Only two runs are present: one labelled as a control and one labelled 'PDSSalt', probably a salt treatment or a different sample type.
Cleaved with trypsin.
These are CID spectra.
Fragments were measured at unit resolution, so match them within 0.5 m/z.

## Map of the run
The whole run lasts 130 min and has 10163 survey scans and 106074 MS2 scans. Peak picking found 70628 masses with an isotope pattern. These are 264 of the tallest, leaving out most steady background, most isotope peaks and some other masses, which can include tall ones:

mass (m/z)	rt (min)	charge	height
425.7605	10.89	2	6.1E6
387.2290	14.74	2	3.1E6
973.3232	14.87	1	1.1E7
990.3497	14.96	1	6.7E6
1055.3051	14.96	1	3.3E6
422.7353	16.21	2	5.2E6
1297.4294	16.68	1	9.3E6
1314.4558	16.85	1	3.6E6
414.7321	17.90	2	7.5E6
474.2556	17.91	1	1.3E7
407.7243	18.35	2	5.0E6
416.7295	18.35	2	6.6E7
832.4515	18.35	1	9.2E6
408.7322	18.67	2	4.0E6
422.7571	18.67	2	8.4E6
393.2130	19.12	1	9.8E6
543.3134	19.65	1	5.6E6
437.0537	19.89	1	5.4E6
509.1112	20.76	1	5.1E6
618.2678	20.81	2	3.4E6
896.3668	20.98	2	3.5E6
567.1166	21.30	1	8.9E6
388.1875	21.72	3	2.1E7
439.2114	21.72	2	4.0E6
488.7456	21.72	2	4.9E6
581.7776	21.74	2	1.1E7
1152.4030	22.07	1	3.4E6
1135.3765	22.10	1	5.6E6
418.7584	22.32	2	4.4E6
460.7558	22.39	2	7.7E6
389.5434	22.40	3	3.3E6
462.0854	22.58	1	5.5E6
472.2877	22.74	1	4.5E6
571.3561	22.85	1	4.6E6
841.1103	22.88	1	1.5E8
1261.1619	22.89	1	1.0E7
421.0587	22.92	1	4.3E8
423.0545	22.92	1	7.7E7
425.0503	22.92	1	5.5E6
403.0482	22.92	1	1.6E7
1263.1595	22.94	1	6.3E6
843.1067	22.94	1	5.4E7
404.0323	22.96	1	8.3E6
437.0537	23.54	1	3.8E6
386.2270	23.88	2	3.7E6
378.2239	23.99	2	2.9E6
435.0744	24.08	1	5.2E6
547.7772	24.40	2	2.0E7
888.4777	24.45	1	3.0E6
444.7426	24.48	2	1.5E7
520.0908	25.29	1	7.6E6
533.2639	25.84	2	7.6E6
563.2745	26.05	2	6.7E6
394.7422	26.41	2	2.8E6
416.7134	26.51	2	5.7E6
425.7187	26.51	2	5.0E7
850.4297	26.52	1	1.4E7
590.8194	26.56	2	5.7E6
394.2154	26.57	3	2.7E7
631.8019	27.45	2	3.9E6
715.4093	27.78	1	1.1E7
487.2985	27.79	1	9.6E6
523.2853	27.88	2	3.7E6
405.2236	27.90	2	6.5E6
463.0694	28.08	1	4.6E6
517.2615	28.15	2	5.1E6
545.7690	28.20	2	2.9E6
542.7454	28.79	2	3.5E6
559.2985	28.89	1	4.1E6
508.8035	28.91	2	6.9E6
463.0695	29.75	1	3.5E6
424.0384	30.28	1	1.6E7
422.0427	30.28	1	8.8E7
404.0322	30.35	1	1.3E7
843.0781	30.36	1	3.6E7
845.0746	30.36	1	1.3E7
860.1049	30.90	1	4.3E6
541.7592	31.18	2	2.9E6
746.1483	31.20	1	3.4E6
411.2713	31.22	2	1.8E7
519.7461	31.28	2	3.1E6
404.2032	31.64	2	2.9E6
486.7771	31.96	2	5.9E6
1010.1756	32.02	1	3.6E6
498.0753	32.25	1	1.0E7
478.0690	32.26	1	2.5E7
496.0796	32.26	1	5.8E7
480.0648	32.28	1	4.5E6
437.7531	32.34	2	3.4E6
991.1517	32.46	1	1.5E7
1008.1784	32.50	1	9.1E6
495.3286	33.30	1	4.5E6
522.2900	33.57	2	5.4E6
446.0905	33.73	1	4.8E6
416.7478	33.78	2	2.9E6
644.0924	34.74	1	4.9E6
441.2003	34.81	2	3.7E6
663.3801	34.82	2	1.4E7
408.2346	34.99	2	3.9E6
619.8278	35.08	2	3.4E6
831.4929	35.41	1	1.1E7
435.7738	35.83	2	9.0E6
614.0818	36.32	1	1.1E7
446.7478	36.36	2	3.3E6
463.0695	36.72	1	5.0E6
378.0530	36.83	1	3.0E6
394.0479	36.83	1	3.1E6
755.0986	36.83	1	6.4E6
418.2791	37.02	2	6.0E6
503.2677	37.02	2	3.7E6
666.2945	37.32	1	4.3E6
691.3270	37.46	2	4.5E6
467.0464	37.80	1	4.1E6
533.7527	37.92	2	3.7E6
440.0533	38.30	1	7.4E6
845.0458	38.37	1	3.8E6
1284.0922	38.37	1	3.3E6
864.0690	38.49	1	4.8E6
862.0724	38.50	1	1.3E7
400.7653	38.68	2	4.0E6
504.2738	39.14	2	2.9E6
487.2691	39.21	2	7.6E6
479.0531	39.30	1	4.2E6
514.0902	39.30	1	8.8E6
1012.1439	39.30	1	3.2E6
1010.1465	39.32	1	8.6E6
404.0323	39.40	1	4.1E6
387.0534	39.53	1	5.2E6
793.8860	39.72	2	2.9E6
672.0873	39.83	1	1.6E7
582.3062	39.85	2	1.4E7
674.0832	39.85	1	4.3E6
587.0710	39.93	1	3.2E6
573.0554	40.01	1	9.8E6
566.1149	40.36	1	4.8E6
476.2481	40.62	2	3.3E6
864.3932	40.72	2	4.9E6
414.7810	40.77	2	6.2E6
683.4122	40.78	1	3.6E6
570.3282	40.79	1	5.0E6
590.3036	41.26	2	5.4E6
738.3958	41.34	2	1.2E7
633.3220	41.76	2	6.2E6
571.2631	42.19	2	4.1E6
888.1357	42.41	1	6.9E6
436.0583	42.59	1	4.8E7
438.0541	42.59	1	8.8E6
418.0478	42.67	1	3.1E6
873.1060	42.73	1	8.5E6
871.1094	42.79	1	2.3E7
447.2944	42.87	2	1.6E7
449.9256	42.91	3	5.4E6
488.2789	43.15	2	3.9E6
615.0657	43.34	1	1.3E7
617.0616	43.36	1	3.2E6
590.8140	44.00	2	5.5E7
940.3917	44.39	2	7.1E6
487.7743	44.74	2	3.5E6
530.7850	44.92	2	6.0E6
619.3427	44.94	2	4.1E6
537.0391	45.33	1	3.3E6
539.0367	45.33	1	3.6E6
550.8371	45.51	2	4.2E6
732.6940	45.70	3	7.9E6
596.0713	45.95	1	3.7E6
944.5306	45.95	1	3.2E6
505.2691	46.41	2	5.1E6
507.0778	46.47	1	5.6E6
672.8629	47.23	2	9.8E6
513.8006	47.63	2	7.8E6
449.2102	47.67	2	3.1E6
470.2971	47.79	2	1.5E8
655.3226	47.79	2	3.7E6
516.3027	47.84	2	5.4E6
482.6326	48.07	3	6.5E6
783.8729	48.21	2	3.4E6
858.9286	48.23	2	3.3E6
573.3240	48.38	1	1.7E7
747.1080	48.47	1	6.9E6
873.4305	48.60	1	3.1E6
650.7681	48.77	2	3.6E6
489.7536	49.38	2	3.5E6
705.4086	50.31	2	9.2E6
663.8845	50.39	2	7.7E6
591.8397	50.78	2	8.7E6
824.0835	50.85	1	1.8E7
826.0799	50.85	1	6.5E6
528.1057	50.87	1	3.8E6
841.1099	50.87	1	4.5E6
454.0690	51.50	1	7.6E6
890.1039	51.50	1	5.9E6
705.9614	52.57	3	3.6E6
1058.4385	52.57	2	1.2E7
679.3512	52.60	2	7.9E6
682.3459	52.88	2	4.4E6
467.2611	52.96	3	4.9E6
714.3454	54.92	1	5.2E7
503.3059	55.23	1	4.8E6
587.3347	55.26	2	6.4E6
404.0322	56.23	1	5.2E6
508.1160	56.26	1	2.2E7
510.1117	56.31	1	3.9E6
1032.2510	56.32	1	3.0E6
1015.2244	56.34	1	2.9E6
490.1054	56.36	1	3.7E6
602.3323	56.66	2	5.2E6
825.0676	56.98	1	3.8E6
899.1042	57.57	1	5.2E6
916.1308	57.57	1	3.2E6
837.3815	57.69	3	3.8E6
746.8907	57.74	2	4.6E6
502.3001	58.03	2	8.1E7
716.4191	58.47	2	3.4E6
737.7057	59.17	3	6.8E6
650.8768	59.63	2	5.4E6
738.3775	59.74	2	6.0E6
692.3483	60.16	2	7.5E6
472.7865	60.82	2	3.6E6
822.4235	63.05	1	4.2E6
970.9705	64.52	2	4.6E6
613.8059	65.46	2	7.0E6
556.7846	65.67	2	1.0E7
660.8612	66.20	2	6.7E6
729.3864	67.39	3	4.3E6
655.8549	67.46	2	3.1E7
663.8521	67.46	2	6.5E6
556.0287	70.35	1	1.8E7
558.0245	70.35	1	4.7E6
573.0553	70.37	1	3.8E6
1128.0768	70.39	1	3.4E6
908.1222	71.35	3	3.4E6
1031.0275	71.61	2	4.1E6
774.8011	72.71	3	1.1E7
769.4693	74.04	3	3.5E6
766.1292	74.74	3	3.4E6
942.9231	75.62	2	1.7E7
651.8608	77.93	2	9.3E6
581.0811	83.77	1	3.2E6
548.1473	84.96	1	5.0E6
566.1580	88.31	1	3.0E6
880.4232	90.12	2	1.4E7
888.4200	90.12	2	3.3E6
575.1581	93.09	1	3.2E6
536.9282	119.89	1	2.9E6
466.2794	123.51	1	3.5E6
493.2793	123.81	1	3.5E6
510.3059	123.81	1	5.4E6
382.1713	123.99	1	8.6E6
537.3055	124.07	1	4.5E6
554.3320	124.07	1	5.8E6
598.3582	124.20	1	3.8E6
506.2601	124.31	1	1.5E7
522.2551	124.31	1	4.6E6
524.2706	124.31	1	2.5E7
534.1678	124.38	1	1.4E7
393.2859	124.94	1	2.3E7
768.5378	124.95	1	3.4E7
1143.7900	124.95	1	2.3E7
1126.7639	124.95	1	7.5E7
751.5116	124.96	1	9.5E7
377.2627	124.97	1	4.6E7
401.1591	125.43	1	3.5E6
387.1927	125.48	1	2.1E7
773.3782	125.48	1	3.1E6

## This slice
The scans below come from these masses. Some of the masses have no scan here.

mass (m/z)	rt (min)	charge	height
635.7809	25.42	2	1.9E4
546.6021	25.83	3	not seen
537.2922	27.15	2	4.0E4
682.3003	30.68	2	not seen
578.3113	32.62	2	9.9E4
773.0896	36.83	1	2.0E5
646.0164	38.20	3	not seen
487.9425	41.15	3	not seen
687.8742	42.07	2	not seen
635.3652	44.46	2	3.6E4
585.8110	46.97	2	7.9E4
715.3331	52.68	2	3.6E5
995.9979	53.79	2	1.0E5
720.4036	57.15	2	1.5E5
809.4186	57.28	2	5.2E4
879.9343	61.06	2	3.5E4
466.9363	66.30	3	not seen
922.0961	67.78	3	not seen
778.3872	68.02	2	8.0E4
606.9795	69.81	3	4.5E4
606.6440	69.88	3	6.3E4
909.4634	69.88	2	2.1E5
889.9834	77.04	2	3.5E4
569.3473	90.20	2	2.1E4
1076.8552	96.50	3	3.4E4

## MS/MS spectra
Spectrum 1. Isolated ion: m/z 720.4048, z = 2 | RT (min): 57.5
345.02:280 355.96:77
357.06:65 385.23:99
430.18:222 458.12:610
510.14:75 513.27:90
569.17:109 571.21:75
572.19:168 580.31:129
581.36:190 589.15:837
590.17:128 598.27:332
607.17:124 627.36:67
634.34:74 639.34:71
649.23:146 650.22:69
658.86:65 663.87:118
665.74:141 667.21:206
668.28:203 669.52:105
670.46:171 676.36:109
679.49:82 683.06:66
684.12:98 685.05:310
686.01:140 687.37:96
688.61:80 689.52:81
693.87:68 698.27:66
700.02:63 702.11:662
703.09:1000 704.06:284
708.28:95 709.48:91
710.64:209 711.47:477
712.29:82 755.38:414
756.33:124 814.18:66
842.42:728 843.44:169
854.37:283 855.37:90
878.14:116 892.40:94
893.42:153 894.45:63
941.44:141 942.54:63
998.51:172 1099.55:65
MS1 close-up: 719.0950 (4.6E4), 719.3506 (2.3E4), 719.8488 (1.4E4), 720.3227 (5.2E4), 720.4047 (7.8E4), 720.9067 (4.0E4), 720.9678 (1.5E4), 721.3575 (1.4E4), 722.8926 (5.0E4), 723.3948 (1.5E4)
Interpretation: LINTGVSPC(+57.02)LPLR
ID confidence: possible, 50%
Could also be: LLNTGVSPC(+57.02)LPLR [possible, 50%]
Fragment matches under the best match: y7 842.42 | precursor-H2O++ 711.47 | y6 755.38 | b6 598.27 | b6-NH3 581.36 | y9 998.51 | y7 13C 843.44 | y8 941.44 | b6-H2O 580.31 | y6 13C 756.33 | y12++ 663.87 | y3 385.23 | y10 1099.55

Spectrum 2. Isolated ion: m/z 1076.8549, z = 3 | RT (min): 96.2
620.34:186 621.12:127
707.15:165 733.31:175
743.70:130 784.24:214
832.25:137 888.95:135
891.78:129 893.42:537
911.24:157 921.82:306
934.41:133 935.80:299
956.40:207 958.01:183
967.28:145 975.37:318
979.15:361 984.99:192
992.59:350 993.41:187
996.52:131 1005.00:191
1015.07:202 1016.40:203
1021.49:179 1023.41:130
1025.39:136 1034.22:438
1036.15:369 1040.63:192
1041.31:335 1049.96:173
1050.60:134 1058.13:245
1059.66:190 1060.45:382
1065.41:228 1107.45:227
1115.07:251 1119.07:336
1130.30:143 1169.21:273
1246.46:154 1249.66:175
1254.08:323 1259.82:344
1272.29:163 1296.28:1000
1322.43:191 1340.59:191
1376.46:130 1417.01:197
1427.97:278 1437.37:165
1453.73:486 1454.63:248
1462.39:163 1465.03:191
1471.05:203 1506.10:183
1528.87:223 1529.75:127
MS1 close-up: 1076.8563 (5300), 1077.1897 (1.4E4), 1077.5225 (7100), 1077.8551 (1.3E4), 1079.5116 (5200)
Interpretation: IGVPANEEC(+57.02)C(+57.02)PLLGGLADLDAAVC(+57.02)LC(+57.02)TAIR
ID confidence: probable, 90%
Fragment matches: b25-H2O++ 1296.28 | y7 893.42 | b13 1453.73 | y8 992.59 | b22++ 1119.07 | b13 13C 1454.63 | b12 1340.59 | y8 13C 993.41 | y5 620.34 | y11 1249.66 | y6 733.31 | y20++ 1049.96 | b28-H2O++ 1462.39 | y21++ 1130.30

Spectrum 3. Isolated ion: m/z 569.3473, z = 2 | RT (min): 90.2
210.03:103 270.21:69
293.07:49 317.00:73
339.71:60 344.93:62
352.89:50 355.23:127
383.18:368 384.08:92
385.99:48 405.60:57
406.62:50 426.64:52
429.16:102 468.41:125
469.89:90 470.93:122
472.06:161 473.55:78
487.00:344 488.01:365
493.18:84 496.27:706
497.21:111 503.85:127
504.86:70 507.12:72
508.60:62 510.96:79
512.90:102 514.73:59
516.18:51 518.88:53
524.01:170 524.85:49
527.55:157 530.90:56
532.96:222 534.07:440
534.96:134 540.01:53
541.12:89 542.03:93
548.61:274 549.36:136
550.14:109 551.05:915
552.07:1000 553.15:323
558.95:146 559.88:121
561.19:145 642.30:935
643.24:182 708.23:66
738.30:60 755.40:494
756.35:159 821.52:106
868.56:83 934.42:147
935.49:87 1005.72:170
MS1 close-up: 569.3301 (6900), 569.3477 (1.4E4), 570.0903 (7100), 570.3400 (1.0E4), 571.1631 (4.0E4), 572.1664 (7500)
Interpretation: GVLILPDILAN
ID confidence: confident, 99%
Fragment matches: y6 642.30 | b5 496.27 | y7 755.40 | b4 383.18 | y6 13C 643.24 | b10 1005.72 | y7 13C 756.35 | b9 934.42 | a4 355.23 | b5 13C 497.21 | b8 821.52 | b4 13C 384.08 | b9 13C 935.49 | y8 868.56 | y3 317.00 | b3 270.21 | b7 708.23 | y7-NH3 738.30

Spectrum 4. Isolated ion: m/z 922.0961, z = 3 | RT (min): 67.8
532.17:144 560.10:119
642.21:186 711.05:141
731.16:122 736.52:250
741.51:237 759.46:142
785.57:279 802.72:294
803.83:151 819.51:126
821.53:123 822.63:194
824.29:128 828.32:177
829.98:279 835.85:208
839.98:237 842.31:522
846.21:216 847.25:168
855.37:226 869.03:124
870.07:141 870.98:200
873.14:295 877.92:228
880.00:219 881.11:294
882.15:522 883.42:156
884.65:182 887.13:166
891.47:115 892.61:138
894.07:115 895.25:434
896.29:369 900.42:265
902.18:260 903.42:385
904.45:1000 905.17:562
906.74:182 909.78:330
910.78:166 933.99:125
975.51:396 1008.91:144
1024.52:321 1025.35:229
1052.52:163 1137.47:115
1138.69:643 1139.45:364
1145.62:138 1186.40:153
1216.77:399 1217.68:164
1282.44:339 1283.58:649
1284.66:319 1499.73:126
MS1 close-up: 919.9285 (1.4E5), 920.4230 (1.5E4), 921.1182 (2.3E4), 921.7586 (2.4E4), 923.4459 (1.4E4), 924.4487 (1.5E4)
Interpretation: SLMGVDIVSVASGC(+57.02)TAC(+57.02)HC(+57.02)VALGADGR selected as M+1
ID confidence: possible, 55%
Fragment matches: y22++ 1138.69 | y17++ 882.15 | y24++ or b13 1216.77 | y25++ 1282.44 | y20++ 1024.52 | y15++ 802.72 | y9-H2O 900.42 | y25+++ or b17++ 855.37 | y16++ or b17-H2O++ 846.21 | y22+++ 759.46

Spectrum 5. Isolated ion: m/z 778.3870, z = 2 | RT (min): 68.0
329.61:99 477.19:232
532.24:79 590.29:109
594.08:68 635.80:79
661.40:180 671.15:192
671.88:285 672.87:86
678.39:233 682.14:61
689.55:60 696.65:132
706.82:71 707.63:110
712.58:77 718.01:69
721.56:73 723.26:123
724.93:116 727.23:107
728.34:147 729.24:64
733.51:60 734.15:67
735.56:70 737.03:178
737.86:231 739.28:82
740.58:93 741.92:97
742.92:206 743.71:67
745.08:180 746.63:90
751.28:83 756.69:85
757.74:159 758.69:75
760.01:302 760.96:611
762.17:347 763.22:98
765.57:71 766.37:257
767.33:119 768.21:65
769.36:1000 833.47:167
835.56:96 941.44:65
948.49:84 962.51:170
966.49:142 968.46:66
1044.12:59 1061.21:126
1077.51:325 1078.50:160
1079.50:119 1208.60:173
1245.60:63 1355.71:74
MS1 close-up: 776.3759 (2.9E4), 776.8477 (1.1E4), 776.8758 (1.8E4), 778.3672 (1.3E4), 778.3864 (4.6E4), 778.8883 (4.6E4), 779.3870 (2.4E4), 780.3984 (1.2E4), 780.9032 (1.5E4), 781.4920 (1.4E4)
Interpretation: ISFMDEATAITAASK
ID confidence: confident, 99%
Fragment matches: precursor-H2O++ 769.36 | y11 1077.51 | a7 766.37 | y13++ 678.39 | y5 477.19 | y7 661.40 | y12 1208.60 | y10 962.51 | y9 833.47 | y11 13C 1078.50 | b9 966.49 | b6 723.26 | y6 590.29 | b9-H2O 948.49 | y13 1355.71

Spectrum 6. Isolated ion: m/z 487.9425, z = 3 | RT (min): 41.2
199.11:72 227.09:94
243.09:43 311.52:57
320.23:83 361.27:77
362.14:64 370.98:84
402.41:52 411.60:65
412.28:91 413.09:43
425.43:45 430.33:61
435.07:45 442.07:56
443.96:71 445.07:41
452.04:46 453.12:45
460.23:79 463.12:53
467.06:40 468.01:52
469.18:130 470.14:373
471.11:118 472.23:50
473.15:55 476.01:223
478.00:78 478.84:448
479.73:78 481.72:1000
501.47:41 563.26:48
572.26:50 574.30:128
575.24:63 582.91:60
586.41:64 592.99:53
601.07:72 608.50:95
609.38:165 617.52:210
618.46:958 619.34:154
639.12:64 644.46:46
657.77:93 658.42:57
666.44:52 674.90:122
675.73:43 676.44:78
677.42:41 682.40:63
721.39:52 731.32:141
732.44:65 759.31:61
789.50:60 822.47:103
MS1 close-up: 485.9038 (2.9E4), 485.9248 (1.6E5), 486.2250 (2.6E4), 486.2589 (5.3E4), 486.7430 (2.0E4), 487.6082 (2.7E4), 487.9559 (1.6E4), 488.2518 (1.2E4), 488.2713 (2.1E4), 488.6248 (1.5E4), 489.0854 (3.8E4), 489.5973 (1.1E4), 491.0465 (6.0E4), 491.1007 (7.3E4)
Interpretation: VKPNAETFNSIIK selected as M+1
ID confidence: confident, 99%
Fragment matches: precursor-H2O+++ 481.72 | y8++ 476.01 | y11++ 617.52 | y5 574.30 | y7 822.47 | y11-H2O++ 608.50 | b12++ 657.77 | b7++ 370.98 | b6++ 320.23 | y4 460.23 | y5 13C 575.24 | y6 721.39

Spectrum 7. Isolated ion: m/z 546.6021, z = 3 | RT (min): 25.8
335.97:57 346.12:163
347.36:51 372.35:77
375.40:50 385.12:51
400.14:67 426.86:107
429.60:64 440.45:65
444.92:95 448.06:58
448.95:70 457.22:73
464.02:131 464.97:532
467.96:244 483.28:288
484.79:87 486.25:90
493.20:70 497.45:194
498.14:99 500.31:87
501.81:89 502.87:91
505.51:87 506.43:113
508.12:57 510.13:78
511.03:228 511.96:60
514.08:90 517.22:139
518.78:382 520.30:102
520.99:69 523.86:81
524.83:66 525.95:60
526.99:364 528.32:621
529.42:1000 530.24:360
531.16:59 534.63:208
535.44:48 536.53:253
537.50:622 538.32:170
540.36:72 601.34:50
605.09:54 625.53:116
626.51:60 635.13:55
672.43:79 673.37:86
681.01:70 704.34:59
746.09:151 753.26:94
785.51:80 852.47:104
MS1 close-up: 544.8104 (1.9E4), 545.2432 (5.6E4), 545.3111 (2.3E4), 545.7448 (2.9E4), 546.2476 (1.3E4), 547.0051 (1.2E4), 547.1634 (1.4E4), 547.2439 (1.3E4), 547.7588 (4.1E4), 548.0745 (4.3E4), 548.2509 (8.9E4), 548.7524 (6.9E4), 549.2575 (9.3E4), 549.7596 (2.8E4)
Interpretation: HTENGDVVIADGGPQK selected as M+1
ID confidence: confident, 98%
Fragment matches: b10++ 518.78 | b9++ or y10-H2O++ 483.28 | b15++ 746.09 | b8++ 426.86 | b8 852.47 | b7 753.26 | y5 486.25 | y8 785.51 | y7 672.43 | y3 372.35 | y6 601.34

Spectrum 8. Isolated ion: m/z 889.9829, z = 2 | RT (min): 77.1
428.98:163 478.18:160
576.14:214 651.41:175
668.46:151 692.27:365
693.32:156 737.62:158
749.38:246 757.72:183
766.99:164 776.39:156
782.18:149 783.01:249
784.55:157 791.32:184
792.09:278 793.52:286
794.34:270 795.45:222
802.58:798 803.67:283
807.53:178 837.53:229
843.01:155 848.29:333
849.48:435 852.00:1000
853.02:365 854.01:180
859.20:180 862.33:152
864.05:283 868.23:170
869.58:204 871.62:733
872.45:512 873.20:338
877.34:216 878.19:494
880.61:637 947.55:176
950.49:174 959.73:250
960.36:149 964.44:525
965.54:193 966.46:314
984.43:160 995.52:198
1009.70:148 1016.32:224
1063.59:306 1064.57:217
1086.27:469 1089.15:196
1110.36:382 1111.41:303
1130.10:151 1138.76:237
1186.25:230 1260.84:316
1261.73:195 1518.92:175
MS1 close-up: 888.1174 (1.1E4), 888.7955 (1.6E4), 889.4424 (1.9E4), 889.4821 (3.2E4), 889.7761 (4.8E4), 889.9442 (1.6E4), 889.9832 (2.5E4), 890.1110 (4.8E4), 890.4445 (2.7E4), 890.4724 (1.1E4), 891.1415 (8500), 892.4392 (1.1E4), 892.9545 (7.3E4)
Interpretation: LLITNLDFGVSTEDLK selected as M+1
ID confidence: probable, 90%
Fragment matches: precursor-H2O++ 880.61 | b10 1086.27 | y10 1110.36 | y6 692.27 | y8 848.29 | y10 13C 1111.41 | y9 995.52 | y7 791.32 | b6-NH3 651.41 | y6 13C 693.32 | y14++ 776.39 | b6 668.46

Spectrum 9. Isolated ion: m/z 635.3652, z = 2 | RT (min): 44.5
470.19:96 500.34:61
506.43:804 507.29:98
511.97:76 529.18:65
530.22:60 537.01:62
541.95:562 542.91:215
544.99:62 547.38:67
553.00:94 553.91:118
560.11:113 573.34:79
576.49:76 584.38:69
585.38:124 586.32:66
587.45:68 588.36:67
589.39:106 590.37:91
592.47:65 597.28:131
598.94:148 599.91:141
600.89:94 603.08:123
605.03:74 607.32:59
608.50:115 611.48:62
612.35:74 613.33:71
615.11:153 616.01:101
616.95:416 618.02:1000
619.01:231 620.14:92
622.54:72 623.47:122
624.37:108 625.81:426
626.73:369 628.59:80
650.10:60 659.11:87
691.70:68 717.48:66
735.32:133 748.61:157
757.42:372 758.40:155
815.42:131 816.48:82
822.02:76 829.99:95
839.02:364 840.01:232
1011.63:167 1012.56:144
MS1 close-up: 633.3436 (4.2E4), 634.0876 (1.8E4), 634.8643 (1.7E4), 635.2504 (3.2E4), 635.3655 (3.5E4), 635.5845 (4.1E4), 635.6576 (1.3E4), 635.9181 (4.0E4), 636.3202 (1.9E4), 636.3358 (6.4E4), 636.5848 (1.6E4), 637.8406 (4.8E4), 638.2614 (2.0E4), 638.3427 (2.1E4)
Interpretation: VSAPVGQELQLK selected as M+1
ID confidence: possible, 55%
Fragment matches: y9++ 506.43 | y10++ 541.95 | precursor-H2O++ 625.81 | y9 1011.63 | y7 815.42 | y11++ 585.38 | y7 13C 816.48 | y5-H2O 612.35

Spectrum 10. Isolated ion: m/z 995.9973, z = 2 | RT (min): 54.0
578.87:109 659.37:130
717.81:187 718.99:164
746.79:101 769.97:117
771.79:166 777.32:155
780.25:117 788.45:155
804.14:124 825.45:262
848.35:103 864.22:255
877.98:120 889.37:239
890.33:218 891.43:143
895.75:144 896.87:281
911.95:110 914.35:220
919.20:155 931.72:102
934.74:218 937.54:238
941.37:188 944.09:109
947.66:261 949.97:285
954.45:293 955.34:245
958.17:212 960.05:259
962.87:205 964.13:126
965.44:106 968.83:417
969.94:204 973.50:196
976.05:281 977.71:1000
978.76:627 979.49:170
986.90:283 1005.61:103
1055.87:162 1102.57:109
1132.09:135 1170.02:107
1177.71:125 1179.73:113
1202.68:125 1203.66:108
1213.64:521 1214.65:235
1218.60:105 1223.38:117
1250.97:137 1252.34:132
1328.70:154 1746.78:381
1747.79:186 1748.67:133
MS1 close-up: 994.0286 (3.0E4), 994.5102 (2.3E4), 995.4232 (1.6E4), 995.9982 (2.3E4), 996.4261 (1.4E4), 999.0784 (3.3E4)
Interpretation: none found

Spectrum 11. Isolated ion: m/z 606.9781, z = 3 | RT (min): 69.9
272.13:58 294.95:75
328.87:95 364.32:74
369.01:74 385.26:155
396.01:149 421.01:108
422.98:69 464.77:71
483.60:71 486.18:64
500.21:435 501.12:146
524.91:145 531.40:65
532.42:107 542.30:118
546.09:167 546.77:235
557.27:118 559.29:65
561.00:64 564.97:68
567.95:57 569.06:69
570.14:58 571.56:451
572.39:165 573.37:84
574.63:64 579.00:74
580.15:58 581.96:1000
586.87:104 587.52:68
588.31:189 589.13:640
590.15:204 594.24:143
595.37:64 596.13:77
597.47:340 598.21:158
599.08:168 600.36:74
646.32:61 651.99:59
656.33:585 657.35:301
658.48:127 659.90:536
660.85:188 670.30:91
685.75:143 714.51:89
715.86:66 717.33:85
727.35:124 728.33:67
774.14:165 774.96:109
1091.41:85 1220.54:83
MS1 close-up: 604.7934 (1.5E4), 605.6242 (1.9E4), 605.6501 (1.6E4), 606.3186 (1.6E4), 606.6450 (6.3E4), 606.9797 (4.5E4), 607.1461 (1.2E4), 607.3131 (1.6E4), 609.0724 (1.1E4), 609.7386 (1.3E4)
Interpretation: GFSVLQAC(+57.02)EVAGVDIPR selected as M+1
ID confidence: confident, 99%
Fragment matches: b11++ 581.96 | y6 656.33 | b13++ 659.90 | y4 500.21 | y6 13C 657.35 | b10++ 546.09 | b15++ 774.14 | y3 385.26 | y4 13C 501.12 | y11++ 594.24 | y7 727.35 | y6++ 328.87 | y13++ 714.51 | b10 1091.41 | b14++ 717.33 | y7++ 364.32 | y7 13C 728.33 | b5-H2O 486.18 | y2 272.13

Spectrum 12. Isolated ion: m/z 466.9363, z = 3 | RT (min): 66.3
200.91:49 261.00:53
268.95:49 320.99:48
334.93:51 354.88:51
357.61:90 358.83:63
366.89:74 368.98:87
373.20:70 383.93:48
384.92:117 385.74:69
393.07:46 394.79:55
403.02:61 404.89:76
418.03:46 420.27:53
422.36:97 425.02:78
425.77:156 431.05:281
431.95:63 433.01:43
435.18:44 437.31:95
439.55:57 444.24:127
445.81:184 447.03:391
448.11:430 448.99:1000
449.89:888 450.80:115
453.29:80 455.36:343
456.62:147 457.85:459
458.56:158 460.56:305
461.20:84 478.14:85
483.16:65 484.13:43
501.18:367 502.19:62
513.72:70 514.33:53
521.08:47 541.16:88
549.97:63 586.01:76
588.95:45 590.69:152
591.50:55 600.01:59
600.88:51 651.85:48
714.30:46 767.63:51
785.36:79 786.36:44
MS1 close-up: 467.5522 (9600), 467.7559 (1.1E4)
Interpretation: SLVETALALGATPR
ID confidence: confident, 99%
Fragment matches: y5 501.18 | y4 444.24 | b7++ 357.61 | b10++ 478.14 | precursor-H2O+++ 461.20 | b8 785.36 | y3 373.20 | y5 13C 502.19 | y12++ 600.01 | b7 714.30 | b8 13C 786.36

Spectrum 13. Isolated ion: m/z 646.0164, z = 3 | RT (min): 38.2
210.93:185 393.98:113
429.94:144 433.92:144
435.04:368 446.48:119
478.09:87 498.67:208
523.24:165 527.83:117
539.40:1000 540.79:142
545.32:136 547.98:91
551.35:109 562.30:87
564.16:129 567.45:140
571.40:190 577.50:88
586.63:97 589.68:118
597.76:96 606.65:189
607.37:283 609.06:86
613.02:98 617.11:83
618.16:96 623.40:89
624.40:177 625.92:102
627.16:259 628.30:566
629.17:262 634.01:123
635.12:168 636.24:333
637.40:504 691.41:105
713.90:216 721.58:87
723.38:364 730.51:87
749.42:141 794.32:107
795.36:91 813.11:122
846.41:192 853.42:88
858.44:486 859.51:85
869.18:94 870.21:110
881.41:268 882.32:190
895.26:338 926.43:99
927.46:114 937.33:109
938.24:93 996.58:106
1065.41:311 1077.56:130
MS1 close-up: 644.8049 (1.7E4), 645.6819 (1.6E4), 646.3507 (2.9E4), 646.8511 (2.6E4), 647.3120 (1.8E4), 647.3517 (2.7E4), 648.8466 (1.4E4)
Interpretation: KPPAGAPAPAPVSAVDAYQK selected as M+1
ID confidence: confident, 99%
Fragment matches: y10++ 539.40 | b10 858.44 | y6 723.38 | b19++ 895.26 | y8 881.41 | b16++ 713.90 | y8 13C 882.32 | b13++ 571.40 | y5 624.40 | b10++ 429.94 | b17++ 749.42 | y10 1077.56 | b12++ 527.83 | y7 794.32 | y12++ 623.40 | b10 13C 859.51

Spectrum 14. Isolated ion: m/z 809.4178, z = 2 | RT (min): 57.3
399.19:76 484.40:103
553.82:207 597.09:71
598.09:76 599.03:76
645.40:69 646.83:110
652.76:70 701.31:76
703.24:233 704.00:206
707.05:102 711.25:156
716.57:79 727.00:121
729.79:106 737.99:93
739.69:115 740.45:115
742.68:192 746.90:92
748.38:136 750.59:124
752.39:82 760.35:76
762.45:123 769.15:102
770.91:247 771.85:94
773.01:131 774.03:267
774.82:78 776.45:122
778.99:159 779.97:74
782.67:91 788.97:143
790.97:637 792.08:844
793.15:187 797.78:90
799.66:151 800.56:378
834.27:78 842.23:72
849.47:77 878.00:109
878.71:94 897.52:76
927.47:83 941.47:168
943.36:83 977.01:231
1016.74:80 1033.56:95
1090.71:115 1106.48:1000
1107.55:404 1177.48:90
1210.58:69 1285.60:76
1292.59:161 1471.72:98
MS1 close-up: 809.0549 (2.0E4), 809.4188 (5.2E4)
Interpretation: VLLDAPC(+57.02)TGTGTVWK
ID confidence: confident, 99%
Fragment matches: y10 1106.48 | y10 13C 1107.55 | precursor-H2O++ 800.56 | y13++ 703.24 | y10++ 553.82 | y12 1292.59 | y7 748.38 | y12++ 646.83 | a5 484.40 | b14 1471.72 | y11 1177.48 | b9 927.47 | y8 849.47 | b13 1285.60

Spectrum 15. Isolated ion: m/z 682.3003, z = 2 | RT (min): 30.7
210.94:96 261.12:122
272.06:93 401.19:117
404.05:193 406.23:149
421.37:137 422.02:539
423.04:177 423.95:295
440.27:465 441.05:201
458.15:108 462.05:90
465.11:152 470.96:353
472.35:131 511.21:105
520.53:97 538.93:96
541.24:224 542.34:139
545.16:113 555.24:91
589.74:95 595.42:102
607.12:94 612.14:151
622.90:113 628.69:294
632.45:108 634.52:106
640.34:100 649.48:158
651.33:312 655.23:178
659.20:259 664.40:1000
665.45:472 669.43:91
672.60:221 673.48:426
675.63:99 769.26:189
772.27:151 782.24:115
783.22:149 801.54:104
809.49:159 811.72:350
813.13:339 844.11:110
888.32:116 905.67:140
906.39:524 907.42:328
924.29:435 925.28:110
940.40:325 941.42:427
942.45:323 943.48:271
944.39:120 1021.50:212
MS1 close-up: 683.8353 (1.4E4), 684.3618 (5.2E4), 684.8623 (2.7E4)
Interpretation: EFEEGC(+57.02)ATPPAR
ID confidence: probable, 85%
Fragment matches: b8-H2O 906.39 | y4 440.27 | b8 924.29 | precursor-H2O++ 673.48 | b8-H2O 13C 907.42 | y5 541.24 | b9 1021.50 | y7 772.27 | y6 612.14 | b3 406.23 | b8 13C 925.28

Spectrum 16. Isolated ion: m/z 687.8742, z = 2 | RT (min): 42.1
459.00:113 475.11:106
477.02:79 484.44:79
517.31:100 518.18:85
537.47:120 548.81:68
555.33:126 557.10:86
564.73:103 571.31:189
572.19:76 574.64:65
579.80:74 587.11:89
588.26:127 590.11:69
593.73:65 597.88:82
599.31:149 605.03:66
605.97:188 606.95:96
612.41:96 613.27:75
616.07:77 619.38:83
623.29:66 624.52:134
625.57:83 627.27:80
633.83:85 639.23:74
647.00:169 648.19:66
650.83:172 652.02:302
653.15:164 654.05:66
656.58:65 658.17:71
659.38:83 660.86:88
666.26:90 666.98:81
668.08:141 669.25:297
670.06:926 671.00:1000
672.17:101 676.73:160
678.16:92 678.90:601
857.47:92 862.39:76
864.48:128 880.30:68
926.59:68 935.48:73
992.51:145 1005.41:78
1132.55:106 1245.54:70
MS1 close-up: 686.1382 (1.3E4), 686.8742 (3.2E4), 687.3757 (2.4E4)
Interpretation: VAIVGAGTSGLAAC(+57.02)K
ID confidence: probable, 90%
Fragment matches: precursor-H2O++ 678.90 | b8 669.25 | y11 992.51 | y9 864.48 | y6 619.38 | y10 935.48 | b11 926.59

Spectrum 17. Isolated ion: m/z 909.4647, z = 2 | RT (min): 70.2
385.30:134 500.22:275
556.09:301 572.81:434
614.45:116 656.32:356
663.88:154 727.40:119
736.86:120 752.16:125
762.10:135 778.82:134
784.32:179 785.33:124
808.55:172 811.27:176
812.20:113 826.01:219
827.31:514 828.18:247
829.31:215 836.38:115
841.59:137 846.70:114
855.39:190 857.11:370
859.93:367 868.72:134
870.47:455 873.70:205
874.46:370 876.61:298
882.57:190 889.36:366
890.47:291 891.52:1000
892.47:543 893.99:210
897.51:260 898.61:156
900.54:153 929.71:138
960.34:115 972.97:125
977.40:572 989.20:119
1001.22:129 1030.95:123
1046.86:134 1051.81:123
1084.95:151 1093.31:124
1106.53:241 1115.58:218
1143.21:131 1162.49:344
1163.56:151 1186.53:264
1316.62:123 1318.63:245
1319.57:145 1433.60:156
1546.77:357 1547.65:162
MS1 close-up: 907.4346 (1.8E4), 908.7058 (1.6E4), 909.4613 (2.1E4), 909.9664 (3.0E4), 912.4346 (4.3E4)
Interpretation: GFSVLQAC(+57.02)EVAGVDIPR
ID confidence: confident, 99%
Fragment matches: b15 1546.77 | y6 656.32 | b11 1162.49 | y4 500.22 | y11 1186.53 | b13 1318.63 | y10 1115.58 | b15 13C 1547.65 | b14 1433.60 | precursor-H2O++ 900.54 | b11 13C 1163.56 | b13 13C 1319.57 | y3 385.30 | y7 727.40

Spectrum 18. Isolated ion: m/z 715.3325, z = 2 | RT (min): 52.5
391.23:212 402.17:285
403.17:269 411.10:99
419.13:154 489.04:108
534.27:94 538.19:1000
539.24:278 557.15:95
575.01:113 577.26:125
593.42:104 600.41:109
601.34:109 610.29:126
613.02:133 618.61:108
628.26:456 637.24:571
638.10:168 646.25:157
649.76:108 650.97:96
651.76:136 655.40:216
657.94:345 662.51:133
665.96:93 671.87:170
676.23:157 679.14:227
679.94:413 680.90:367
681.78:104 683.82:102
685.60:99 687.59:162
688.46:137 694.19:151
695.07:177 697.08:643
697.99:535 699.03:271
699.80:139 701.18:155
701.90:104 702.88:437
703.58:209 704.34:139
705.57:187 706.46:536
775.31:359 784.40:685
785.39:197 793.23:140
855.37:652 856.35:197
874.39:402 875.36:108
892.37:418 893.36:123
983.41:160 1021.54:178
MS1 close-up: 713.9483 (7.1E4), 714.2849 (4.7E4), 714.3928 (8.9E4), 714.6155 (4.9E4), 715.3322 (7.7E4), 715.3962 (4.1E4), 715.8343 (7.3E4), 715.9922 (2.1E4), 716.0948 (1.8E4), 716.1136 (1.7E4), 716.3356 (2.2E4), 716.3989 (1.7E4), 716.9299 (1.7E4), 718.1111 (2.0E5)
Interpretation: EDTTQAFVFTDR
ID confidence: confident, 99%
Fragment matches: y4 538.19 | y6 784.40 | y7 855.37 | y5 637.24 | precursor-H2O++ 706.46 | b6-H2O 628.26 | b8 892.37 | b8-H2O 874.39 | b7-H2O 775.31 | y4 13C 539.24 | y3 391.23 | y6 13C 785.39 | y7 13C 856.35 | y5 13C 638.10 | y8 983.41 | b6 646.25 | a4 419.13 | b7 793.23 | b8 13C 893.36 | y10++ 593.42 | b5-H2O 557.15

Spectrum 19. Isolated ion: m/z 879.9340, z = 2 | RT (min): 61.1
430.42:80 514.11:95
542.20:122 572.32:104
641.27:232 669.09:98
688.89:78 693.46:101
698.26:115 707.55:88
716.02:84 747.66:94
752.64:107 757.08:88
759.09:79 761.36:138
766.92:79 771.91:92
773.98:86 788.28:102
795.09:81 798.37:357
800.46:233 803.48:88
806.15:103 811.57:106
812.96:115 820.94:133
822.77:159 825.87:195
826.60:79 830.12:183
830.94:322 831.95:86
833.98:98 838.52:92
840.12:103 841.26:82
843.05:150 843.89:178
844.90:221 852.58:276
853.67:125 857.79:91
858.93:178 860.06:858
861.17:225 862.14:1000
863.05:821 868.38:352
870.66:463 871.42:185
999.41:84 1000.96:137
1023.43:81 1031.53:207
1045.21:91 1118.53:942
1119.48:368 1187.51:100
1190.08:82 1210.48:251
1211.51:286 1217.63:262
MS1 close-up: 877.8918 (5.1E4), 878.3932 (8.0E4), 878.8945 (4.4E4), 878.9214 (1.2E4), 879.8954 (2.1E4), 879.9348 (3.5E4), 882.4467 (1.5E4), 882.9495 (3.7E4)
Interpretation: AC(+57.02)GGPVVSC(+57.02)ADIAALAAR
ID confidence: confident, 99%
Fragment matches: y11 1118.53 | precursor-H2O++ 870.66 | y11 13C 1119.48 | y12 1217.63 | y8 800.46 | b7 641.27 | y10 1031.53 | b6 542.20 | y6 572.32 | b12 1187.51 | y14++ 707.55 | y4 430.42

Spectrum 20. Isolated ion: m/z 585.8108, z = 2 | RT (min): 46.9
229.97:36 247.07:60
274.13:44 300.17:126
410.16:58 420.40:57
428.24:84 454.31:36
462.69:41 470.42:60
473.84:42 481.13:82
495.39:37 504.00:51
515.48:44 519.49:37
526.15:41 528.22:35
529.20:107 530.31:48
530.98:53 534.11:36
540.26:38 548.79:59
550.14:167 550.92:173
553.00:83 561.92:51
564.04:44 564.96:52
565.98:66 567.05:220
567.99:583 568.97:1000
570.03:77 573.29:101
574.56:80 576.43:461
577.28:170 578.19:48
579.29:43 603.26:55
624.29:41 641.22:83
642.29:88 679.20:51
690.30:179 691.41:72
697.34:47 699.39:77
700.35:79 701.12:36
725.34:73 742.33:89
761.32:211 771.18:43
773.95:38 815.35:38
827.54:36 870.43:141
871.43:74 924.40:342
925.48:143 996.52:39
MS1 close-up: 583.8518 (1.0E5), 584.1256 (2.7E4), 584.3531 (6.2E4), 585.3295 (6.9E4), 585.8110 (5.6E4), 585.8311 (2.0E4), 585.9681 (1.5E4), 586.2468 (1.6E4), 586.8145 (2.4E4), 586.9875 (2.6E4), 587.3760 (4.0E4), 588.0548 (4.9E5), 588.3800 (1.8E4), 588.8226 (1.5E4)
Interpretation: VFYASESLVR
ID confidence: confident, 99%
Fragment matches: precursor-H2O++ 576.43 | y8 924.40 | y7 761.32 | y6 690.30 | b5-H2O 550.14 | y8 13C 925.48 | b4 481.13 | y6 13C 691.41 | b2 247.07 | b3 410.16 | y5 603.26 | b6-H2O 679.20 | b6 697.34 | y2 274.13 | y8++ 462.69 | b9 996.52

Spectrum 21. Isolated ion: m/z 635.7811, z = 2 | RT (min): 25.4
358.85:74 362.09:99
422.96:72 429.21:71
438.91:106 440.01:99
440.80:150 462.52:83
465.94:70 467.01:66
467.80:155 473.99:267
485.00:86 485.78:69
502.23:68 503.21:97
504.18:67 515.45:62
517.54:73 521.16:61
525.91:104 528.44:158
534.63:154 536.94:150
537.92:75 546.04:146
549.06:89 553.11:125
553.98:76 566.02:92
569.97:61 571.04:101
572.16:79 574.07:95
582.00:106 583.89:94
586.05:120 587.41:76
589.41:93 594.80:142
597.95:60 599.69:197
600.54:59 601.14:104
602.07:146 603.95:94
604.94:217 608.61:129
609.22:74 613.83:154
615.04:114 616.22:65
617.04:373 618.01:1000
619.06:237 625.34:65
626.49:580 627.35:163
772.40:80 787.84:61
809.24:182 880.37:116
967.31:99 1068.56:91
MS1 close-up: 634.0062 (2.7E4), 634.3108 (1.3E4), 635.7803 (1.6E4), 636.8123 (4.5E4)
Interpretation: TTTSAEDNFER
ID confidence: probable, 90%
Fragment matches: precursor-H2O++ 626.49 | y6 809.24 | y7++ 440.80 | y7 880.37 | b9 or y8 967.31 | y9 1068.56

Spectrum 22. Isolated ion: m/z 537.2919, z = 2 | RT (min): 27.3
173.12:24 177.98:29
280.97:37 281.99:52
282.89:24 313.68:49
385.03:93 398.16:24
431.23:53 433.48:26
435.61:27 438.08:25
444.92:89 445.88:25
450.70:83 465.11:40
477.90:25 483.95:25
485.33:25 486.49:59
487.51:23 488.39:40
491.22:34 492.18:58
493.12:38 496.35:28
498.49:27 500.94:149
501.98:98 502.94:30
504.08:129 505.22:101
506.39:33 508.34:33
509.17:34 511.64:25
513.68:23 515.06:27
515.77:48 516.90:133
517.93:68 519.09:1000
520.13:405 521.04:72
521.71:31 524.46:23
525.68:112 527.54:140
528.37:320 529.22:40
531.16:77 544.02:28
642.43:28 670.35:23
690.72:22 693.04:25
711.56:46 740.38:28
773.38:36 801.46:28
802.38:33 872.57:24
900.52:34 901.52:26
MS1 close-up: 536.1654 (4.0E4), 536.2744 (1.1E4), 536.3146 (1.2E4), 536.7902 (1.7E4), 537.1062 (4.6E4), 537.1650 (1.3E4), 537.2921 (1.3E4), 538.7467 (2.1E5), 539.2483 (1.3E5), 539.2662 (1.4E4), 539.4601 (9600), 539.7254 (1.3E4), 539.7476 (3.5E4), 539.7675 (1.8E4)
Interpretation: TAVEQLQAGR selected as M+1
ID confidence: possible, 45%
Fragment matches: y8++ 450.70 | y4 431.23 | y8 900.52 | y7 801.46 | b6 642.43 | b2 173.12

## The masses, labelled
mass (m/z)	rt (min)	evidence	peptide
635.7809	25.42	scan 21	TTTSAEDNFER
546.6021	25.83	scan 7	HTENGDVVIADGGPQK selected as M+1
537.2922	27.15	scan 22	TAVEQLQAGR selected as M+1 (only a guess)
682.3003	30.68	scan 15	EFEEGC(+57.02)ATPPAR
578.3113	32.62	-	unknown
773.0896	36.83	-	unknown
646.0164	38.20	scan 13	KPPAGAPAPAPVSAVDAYQK selected as M+1
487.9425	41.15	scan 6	VKPNAETFNSIIK selected as M+1
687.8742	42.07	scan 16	VAIVGAGTSGLAAC(+57.02)K
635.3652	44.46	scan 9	VSAPVGQELQLK selected as M+1 (uncertain)
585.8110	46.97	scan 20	VFYASESLVR
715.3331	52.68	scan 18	EDTTQAFVFTDR
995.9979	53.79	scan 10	unknown
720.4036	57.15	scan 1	LINTGVSPC(+57.02)LPLR (I or L uncertain)
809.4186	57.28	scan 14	VLLDAPC(+57.02)TGTGTVWK
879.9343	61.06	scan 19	AC(+57.02)GGPVVSC(+57.02)ADIAALAAR
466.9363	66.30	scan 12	SLVETALALGATPR
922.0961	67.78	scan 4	SLMGVDIVSVASGC(+57.02)TAC(+57.02)HC(+57.02)VALGADGR selected as M+1 (uncertain)
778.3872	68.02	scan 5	ISFMDEATAITAASK
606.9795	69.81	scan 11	GFSVLQAC(+57.02)EVAGVDIPR selected as M+1
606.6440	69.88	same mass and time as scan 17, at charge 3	GFSVLQAC(+57.02)EVAGVDIPR
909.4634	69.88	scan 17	GFSVLQAC(+57.02)EVAGVDIPR
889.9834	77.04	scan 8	LLITNLDFGVSTEDLK selected as M+1
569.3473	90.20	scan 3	GVLILPDILAN
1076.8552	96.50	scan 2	IGVPANEEC(+57.02)C(+57.02)PLLGGLADLDAAVC(+57.02)LC(+57.02)TAIR